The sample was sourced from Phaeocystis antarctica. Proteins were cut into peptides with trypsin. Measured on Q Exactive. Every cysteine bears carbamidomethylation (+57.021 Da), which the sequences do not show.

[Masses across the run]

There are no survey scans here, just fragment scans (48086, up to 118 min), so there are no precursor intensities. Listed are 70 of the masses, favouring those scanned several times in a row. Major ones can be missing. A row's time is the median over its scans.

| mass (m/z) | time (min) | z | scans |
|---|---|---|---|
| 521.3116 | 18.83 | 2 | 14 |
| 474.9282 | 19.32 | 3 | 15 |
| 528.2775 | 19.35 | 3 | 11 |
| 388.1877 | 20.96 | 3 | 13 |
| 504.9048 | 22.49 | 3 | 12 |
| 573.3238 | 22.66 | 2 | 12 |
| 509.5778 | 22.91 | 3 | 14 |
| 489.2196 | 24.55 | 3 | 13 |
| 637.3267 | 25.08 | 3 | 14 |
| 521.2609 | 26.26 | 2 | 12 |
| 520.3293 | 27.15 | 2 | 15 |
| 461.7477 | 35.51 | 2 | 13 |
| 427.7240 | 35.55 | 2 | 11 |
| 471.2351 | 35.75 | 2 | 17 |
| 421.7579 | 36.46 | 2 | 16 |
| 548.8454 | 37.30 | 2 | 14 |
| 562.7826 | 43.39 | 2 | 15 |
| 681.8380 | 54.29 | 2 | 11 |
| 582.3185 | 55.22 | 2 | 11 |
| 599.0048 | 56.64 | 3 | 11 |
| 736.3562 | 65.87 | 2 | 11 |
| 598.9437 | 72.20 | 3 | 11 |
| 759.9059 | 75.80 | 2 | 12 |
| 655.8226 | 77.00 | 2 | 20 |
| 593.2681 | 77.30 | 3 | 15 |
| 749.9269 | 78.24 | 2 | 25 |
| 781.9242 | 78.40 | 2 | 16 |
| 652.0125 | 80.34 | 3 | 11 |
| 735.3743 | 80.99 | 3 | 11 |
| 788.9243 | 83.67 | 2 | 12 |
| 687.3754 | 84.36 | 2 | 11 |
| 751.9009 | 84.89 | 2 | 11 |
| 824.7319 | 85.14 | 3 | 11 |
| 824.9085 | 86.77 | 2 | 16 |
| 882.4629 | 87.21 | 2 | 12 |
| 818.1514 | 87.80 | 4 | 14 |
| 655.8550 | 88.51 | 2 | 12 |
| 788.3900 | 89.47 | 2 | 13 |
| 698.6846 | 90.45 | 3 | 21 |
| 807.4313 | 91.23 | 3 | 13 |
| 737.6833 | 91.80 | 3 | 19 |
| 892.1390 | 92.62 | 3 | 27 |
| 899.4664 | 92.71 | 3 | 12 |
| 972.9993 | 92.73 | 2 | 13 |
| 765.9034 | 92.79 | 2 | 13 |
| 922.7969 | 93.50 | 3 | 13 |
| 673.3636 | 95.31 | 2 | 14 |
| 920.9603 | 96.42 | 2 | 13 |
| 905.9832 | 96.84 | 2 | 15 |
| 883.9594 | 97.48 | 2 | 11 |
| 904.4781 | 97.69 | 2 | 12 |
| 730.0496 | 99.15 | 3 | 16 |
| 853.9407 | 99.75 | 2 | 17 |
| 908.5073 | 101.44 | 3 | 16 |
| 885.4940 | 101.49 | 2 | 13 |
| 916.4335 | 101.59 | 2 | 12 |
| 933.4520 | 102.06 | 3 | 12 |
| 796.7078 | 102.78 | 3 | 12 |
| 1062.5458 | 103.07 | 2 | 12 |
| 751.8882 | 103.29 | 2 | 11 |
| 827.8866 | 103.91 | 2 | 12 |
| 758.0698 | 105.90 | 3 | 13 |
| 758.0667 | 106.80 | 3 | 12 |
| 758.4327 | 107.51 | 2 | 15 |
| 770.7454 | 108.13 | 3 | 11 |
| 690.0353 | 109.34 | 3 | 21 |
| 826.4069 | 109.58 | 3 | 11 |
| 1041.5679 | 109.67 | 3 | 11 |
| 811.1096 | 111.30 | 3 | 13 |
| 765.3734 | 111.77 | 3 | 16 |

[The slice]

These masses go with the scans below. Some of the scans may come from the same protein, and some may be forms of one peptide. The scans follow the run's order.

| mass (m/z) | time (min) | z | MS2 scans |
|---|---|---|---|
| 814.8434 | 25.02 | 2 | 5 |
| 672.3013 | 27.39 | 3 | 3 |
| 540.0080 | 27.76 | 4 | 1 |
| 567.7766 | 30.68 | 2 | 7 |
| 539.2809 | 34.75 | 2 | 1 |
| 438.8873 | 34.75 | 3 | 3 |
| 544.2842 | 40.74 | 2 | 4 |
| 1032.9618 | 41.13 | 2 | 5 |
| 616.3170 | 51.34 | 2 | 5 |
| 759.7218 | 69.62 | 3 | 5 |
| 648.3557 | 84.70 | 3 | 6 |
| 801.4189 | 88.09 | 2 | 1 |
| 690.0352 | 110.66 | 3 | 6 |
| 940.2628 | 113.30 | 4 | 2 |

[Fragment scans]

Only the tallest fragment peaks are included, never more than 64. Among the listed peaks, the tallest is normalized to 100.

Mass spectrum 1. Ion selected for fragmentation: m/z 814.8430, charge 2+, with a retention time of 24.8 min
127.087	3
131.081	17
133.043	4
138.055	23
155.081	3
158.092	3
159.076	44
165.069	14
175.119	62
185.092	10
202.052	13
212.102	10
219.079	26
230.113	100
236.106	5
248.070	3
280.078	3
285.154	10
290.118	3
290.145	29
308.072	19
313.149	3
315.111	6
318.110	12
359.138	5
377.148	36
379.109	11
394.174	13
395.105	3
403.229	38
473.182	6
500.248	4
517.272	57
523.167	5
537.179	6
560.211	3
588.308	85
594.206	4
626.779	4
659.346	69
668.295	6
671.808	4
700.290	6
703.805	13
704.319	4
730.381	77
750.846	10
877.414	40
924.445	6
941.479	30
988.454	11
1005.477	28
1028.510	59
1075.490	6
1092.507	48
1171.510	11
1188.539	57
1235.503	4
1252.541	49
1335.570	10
Fragment annotation: 175.119 (y1); 290.145 (y2); 403.229 (y3); 517.272 (y4); 588.308 (y5); 659.346 (y6); 730.381 (y7); 877.414 (y8); 1005.477 (y9); 1092.507 (y10); 1252.541 (y11); 626.779 (y11²⁺); 700.290 (y12²⁺); 159.076 (b2); 230.113 (b3); 377.148 (b4); 537.179 (b5); 158.092 (y1-NH3); 500.248 (y4-NH3); 941.479 (y9-CH4SO); 988.454 (y9-NH3); 1028.510 (y10-CH4SO); 1075.490 (y10-NH3); 1188.539 (y11-CH4SO); 1235.503 (y11-NH3); 1335.570 (y12-CH4SO); 668.295 (y12-CH4SO²⁺); 212.102 (b3-H2O); 313.149 (b4-CH4SO); 359.138 (b4-H2O); 473.182 (b5-CH4SO); 560.211 (b6-CH4SO); 131.081 (a2); 219.079 (internal AM[+15.9949]); 248.070 (internal CS); 280.078 (internal M[+15.9949]C-CO); 290.118 (internal AAM[+15.9949]); 308.072 (internal M[+15.9949]C); 379.109 (internal AM[+15.9949]C); 395.105 (internal M[+15.9949]CS); 133.043 (immonium C(cam))
Top hit: SAAM[+15.9949]CSQM[+15.9949]AAANLDR (confident)

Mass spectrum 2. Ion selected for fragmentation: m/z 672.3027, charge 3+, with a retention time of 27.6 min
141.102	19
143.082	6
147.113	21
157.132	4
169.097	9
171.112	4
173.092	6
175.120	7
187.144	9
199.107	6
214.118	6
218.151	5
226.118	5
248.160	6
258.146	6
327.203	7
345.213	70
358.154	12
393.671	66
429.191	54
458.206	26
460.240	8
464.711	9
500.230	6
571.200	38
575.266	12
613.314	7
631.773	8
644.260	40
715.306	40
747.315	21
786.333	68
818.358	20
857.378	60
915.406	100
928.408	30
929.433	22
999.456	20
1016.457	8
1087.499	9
Fragment annotation: 147.113 (y1); 248.160 (y2); 345.213 (y3); 460.240 (y4); 575.266 (y5); 747.315 (y7); 818.358 (y8); 915.406 (y9); 1016.457 (y10); 1087.499 (y11); 458.206 (b4); 644.260 (b6); 715.306 (b7); 358.154 (b7²⁺); 786.333 (b8); 393.671 (b8²⁺); 857.378 (b9); 429.191 (b9²⁺); 928.408 (b10); 464.711 (b10²⁺); 999.456 (b11); 500.230 (b11²⁺); 327.203 (y3-H2O); 141.102 (internal PA-CO); 143.082 (internal AA); 169.097 (internal PA); 171.112 (internal TP-CO); 173.092 (internal AT); 199.107 (internal TP); 214.118 (internal AAA); 226.118 (internal PAG); 571.200 (internal PAGDDD)
Top hit: DRDAADAAAAATPAGDDDPTK (confident)

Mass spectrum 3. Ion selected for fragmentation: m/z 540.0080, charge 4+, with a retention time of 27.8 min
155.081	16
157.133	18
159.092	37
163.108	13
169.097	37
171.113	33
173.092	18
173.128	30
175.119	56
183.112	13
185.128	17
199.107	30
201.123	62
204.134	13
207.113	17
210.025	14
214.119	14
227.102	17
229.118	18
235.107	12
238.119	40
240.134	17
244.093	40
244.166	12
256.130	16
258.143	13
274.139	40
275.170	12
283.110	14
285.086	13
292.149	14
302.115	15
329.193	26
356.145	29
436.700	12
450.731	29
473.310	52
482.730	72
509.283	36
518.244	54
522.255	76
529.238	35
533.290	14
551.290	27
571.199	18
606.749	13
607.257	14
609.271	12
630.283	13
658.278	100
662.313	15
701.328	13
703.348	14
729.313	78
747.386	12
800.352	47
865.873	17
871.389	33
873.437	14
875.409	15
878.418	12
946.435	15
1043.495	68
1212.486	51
Fragment annotation: no ion series assigned
Top hit: not identified

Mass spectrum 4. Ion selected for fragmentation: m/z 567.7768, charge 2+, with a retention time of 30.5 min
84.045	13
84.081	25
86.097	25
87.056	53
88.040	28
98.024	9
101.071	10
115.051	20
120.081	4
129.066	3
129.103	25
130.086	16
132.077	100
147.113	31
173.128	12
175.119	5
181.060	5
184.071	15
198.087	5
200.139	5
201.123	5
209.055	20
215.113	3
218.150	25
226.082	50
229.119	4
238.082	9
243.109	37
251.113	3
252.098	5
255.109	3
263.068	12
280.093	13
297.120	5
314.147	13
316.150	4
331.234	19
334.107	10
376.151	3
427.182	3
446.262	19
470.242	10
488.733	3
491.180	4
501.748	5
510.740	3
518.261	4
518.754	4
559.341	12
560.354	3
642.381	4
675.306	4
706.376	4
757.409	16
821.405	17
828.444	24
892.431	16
Fragment annotation: 147.113 (y1); 218.150 (y2); 331.234 (y3); 446.262 (y4); 559.341 (y5); 706.376 (y6); 821.405 (y7); 892.431 (y8); 243.109 (b2); 314.147 (b3); 129.103 (y1-H2O); 130.086 (y1-NH3); 200.139 (y2-H2O); 201.123 (y2-NH3); 642.381 (y6-CH4SO); 757.409 (y7-CH4SO); 828.444 (y8-CH4SO); 501.748 (y9-H2O²⁺); 226.082 (b2-NH3); 297.120 (b3-NH3); 87.056 (a1); 215.113 (a2); 229.119 (internal ID); 263.068 (internal DM[+15.9949]); 334.107 (internal ADM[+15.9949]); 376.151 (internal DM[+15.9949]I); 491.180 (internal DM[+15.9949]ID); 84.045 (immonium Q-NH3); 84.081 (immonium K-NH3); 86.097 (immonium L/I); 88.040 (immonium D); 101.071 (immonium Q)
Top hit: NQADM[+15.9949]IDLAK (confident)

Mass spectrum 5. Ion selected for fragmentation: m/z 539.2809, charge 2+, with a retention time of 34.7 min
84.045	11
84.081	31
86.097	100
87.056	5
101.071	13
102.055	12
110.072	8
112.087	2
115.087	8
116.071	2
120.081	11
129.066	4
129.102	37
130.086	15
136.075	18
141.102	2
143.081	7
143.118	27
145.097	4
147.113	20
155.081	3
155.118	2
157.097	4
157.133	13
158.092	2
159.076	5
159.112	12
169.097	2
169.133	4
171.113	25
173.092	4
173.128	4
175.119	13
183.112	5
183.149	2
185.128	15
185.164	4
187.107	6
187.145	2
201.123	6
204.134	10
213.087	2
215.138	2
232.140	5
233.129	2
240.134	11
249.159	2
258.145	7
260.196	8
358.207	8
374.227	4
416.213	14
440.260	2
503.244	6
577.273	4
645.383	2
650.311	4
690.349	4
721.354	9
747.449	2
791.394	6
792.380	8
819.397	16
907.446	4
Fragment annotation: 147.113 (y1); 204.134 (y2); 416.213 (y4); 503.244 (y5); 650.311 (y6); 721.354 (y7); 907.446 (y9); 171.113 (b2); 258.145 (b3); 129.102 (y1-H2O); 130.086 (y1-NH3); 187.107 (y2-NH3); 240.134 (b3-H2O); 143.118 (a2); 84.081 (immonium K-NH3); 120.081 (immonium F)
Top hit: VASVAFSPDGK (confident)

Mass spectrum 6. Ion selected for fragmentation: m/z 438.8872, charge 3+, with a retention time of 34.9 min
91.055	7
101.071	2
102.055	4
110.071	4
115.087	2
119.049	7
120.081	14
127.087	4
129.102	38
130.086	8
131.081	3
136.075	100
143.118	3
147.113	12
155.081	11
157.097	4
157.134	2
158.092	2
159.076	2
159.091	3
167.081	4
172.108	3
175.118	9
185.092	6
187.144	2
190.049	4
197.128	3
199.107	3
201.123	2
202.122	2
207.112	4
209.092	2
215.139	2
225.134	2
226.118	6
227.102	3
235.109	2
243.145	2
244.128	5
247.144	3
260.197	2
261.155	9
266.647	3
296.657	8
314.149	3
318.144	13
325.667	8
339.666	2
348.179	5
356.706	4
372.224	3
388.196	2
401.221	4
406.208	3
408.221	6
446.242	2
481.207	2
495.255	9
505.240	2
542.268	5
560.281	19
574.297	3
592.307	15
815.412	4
Fragment annotation: 147.113 (y1); 261.155 (y2); 131.081 (y2²⁺); 408.221 (y3); 495.255 (y4); 592.307 (y5); 296.657 (y5²⁺); 243.145 (b3); 560.281 (b6); 129.102 (y1-H2O); 130.086 (y1-NH3); 244.128 (y2-NH3); 574.297 (y5-H2O); 225.134 (b3-H2O); 226.118 (b3-NH3); 542.268 (b6-H2O); 127.087 (internal PG-CO); 155.081 (internal PG); 157.097 (internal PS-CO); 167.081 (internal PS-H2O); 185.092 (internal PS); 207.112 (internal SF-CO); 235.109 (internal SF); 318.144 (internal PGY); 446.242 (internal KPGY); 481.207 (internal PGYY); 120.081 (immonium F); 136.075 (immonium Y)
Top hit: GGKPGYYPSFNK (confident)

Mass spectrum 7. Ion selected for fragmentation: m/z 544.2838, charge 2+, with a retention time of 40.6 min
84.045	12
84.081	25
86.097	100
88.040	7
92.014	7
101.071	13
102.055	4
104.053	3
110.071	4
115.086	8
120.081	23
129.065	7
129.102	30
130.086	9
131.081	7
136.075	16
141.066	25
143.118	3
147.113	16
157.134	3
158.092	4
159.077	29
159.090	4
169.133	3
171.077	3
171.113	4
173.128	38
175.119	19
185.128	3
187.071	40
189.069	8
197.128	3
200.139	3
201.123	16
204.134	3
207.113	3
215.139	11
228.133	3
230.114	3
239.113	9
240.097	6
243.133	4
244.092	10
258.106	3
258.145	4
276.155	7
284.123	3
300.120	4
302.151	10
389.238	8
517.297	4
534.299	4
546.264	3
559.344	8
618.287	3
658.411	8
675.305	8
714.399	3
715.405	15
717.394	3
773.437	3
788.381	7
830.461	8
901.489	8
Fragment annotation: 147.113 (y1); 276.155 (y2); 389.238 (y3); 559.344 (y5); 658.411 (y6); 773.437 (y7); 830.461 (y8); 901.489 (y9); 187.071 (b2); 258.106 (b3); 129.102 (y1-H2O); 130.086 (y1-NH3); 258.145 (y2-H2O); 240.097 (b3-H2O); 159.077 (a2); 230.114 (a3); 244.092 (internal DAG); 84.045 (immonium E-H2O); 84.081 (immonium K-NH3); 86.097 (immonium L/I); 88.040 (immonium D); 102.055 (immonium E)
Top hit: ADAGDVGLLEK (confident)

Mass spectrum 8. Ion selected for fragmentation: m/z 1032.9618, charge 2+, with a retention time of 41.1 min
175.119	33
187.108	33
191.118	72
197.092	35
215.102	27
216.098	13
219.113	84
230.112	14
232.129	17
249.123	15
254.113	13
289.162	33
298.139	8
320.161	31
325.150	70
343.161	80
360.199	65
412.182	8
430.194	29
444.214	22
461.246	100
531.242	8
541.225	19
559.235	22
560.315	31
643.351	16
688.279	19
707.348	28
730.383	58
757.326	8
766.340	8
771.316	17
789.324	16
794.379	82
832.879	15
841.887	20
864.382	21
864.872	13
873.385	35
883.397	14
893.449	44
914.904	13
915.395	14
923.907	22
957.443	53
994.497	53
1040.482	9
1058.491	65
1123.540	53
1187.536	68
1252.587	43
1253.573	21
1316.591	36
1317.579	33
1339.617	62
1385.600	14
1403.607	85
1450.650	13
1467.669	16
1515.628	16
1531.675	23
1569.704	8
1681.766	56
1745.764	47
Fragment annotation: no ion series assigned
Top hit: no confident match

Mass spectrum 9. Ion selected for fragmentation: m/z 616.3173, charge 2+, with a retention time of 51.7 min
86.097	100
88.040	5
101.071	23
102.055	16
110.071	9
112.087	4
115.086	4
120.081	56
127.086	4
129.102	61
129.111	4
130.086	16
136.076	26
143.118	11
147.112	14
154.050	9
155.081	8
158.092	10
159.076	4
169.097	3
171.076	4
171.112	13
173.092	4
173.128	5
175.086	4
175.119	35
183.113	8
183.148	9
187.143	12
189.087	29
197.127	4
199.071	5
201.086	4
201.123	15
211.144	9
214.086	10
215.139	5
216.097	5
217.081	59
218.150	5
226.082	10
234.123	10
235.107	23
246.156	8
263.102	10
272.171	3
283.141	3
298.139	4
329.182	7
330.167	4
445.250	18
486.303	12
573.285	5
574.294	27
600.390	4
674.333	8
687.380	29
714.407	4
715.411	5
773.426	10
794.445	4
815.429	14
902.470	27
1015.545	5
Fragment annotation: 175.119 (y1); 272.171 (y2); 486.303 (y4); 773.426 (y6); 902.470 (y7); 1015.545 (y8); 217.081 (b2); 330.167 (b3); 158.092 (y1-NH3); 199.071 (b2-H2O); 102.055 (a1); 189.087 (a2); 86.097 (immonium L/I); 112.087 (immonium R-NH3)
Top hit: ESLEWTTLPR (confident)

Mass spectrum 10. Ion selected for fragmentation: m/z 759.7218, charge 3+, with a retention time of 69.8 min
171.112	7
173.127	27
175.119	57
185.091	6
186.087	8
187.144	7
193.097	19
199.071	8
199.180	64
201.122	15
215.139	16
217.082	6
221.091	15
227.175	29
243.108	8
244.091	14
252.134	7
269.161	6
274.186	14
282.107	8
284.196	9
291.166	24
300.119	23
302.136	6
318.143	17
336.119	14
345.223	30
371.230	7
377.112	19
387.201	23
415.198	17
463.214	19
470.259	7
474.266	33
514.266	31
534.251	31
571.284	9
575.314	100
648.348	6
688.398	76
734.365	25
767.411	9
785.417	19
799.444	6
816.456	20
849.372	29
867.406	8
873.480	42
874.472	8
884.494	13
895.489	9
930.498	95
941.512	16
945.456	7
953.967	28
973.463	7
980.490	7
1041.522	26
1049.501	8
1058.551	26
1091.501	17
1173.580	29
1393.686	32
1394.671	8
Fragment annotation: 175.119 (y1); 274.186 (y2); 345.223 (y3); 474.266 (y4); 575.314 (y5); 688.398 (y6); 816.456 (y7); 873.480 (y8); 930.498 (y9); 1058.551 (y10); 1173.580 (y11); 1393.686 (y13); 953.967 (y18²⁺); 227.175 (b2); 284.196 (b3); 371.230 (b4); 785.417 (b8); 884.494 (b9); 941.512 (b10); 1041.522 (y10-NH3); 945.456 (y18-NH3²⁺); 767.411 (b8-H2O); 199.180 (a2); 171.112 (internal IG); 185.091 (internal SP); 186.087 (internal QG); 187.144 (internal LT-CO); 193.097 (internal GY-CO); 215.139 (internal LT); 221.091 (internal GY); 243.108 (internal QGG); 244.091 (internal DQ); 252.134 (internal PPG); 302.136 (internal TEA); 318.143 (internal PGY); 336.119 (internal GYD); 415.198 (internal PPGY); 514.266 (internal PPGYV); 571.284 (internal PPGYVG)
Top hit: LIGSPPGYVGYDQGGQLTEAVR (confident)

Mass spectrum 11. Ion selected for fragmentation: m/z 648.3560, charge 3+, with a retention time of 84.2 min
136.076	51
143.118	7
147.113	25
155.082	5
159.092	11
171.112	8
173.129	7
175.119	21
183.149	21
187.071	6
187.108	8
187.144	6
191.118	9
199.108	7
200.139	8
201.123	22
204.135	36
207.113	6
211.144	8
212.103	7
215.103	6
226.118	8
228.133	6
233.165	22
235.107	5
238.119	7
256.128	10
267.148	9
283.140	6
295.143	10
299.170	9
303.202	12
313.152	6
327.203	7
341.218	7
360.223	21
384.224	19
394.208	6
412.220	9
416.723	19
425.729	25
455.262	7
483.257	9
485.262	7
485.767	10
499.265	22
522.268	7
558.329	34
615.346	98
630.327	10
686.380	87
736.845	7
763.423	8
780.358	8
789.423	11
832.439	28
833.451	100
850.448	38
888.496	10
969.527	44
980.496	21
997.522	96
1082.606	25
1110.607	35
Fragment annotation: 147.113 (y1); 204.135 (y2); 303.202 (y3); 360.223 (y4); 558.329 (y6); 615.346 (y7); 686.380 (y8); 833.451 (y9); 212.103 (b2); 763.423 (b7); 850.448 (b8); 425.729 (b8²⁺); 997.522 (b9); 499.265 (b9²⁺); 1110.607 (b10); 187.108 (y2-NH3); 299.170 (y7-H2O²⁺); 832.439 (b8-H2O); 416.723 (b8-H2O²⁺); 980.496 (b9-NH3); 969.527 (a9); 1082.606 (a10); 155.082 (internal GP); 171.112 (internal PT-CO); 183.149 (internal PI-CO); 199.108 (internal PT); 207.113 (internal SF-CO); 211.144 (internal PI); 226.118 (internal AGP); 235.107 (internal SF); 238.119 (internal GPT-H2O); 256.128 (internal GPT); 313.152 (internal GPTG); 412.220 (internal PTGVG)
Top hit: NPNRPIASFIFAGPTGVGK (confident)

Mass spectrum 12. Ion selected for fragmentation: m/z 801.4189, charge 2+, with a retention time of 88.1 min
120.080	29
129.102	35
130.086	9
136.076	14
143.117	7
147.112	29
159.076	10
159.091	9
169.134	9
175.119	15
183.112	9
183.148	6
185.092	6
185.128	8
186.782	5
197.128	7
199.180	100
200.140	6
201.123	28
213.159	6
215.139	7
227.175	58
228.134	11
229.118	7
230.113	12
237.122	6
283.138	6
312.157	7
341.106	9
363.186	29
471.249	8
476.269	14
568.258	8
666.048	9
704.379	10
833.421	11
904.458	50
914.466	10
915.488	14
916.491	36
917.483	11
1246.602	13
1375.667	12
Fragment annotation: 147.112 (y1); 363.186 (y3); 476.269 (y4); 704.379 (y6); 833.421 (y7); 904.458 (y8); 1246.602 (y11); 227.175 (b2); 129.102 (y1-H2O); 130.086 (y1-NH3); 568.258 (b5-NH3); 199.180 (a2); 183.112 (internal LS-H2O); 185.128 (internal LA); 200.140 (internal NL-CO); 201.123 (internal LS); 213.159 (internal VL); 228.134 (internal NL); 229.118 (internal EV)
Top hit: LLEDNLAEEVLSEK (confident)

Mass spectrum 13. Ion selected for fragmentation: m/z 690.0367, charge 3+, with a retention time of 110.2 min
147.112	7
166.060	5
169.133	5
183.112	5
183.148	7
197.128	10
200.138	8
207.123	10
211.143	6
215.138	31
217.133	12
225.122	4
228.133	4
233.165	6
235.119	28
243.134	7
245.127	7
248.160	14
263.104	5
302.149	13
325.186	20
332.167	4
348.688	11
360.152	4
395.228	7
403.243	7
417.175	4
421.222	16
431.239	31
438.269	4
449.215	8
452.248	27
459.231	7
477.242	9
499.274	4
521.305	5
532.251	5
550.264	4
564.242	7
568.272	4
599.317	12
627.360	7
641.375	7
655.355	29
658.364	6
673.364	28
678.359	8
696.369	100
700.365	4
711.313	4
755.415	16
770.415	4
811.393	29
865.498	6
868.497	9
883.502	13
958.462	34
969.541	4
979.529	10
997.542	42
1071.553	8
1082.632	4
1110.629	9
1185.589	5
Fragment annotation: 147.112 (y1); 248.160 (y2); 395.228 (y3); 452.248 (y4); 599.317 (y5); 696.369 (y6); 348.688 (y6²⁺); 811.393 (y7); 958.462 (y8); 1071.553 (y9); 228.133 (b3); 325.186 (b4); 658.364 (b7); 755.415 (b8); 868.497 (b9); 997.542 (b10); 499.274 (b10²⁺); 1110.629 (b11); 678.359 (y6-H2O); 979.529 (b10-H2O); 200.138 (a3); 969.541 (a10); 1082.632 (a11); 169.133 (internal PV-CO); 183.148 (internal IP-CO); 197.128 (internal PV); 207.123 (internal PH-CO); 211.143 (internal IP); 215.138 (internal LE-CO); 217.133 (internal PF-CO); 225.122 (internal LE-H2O); 235.119 (internal PH); 243.134 (internal LE); 245.127 (internal PF); 263.104 (internal FD); 302.149 (internal PFG); 360.152 (internal FDP); 417.175 (internal DPFG); 431.239 (internal PHPV); 449.215 (internal PFGF); 550.264 (internal PFGFT); 641.375 (internal PHPVPL)
Top hit: GGIPHPVPLELFDPFGFTK (confident)

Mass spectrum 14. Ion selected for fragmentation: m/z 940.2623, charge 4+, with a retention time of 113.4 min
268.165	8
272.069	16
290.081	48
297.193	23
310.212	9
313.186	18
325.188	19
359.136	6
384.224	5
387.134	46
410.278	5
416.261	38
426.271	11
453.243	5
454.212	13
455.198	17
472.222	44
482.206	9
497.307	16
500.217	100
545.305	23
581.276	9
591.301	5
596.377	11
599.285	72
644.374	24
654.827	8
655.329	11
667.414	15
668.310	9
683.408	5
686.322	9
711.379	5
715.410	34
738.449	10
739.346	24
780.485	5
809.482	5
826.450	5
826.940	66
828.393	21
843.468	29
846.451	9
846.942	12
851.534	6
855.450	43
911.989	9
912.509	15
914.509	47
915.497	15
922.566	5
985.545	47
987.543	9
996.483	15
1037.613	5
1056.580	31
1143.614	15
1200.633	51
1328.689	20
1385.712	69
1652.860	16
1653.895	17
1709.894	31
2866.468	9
Fragment annotation: no ion series assigned
Top hit: no peptide assigned

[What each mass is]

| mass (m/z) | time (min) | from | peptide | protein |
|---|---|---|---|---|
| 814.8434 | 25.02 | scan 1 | SAAM[+15.9949]CSQM[+15.9949]AAANLDR | Uncharacterized protein (A0A7S0NE89) |
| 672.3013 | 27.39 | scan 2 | DRDAADAAAAATPAGDDDPTK | Uncharacterized protein (A0A7S0EKA1) |
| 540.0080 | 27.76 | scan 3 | no label | - |
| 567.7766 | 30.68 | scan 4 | NQADM[+15.9949]IDLAK | Uncharacterized protein (A0A7S0NE89) |
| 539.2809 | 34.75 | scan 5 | VASVAFSPDGK | Anaphase-promoting complex subunit 4 WD40 domain-containing protein (A0A7S0E4G5) |
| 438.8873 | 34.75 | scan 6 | GGKPGYYPSFNK | Chlorophyll a-b binding protein, chloroplastic (A0A7S0E0K2) |
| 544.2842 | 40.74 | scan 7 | ADAGDVGLLEK | Uncharacterized protein (A0A7S0EKA1) |
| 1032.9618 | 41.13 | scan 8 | no label | - |
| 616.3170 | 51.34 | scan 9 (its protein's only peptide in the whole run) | ESLEWTTLPR | Uncharacterized protein (A0A7S0EZP6) (rests on one peptide) |
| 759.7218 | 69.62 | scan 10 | LIGSPPGYVGYDQGGQLTEAVR | clpC |
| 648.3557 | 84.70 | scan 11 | NPNRPIASFIFAGPTGVGK | clpC |
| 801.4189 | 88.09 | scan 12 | LLEDNLAEEVLSEK | clpC |
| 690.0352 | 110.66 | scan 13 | GGIPHPVPLELFDPFGFTK | Chlorophyll a-b binding protein, chloroplastic (A0A7S0E0K2) |
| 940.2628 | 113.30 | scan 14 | no label | - |

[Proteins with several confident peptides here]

- Scans 1 and 4: 2 peptides of Uncharacterized protein (PANT1444_LOCUS19374, A0A7S0NE89). These scans cover residues 73-87 and 120-129 of its 167 residues.
- Scans 2 and 7: 2 peptides of Uncharacterized protein (PANT1444_LOCUS9811, A0A7S0EKA1). These scans cover residues 43-53 and 60-80 of its 126 residues.
- Scans 6 and 13: 2 peptides of Chlorophyll a-b binding protein, chloroplastic (PANT1444_LOCUS2378, A0A7S0E0K2). These scans cover residues 57-87 of its 106 residues.
- Scans 10, 11 and 12: 3 peptides of Clp protease ATP binding subunit (clpC, G9FI96). These scans cover residues 539-557, 592-613 and 781-794 of its 830 residues.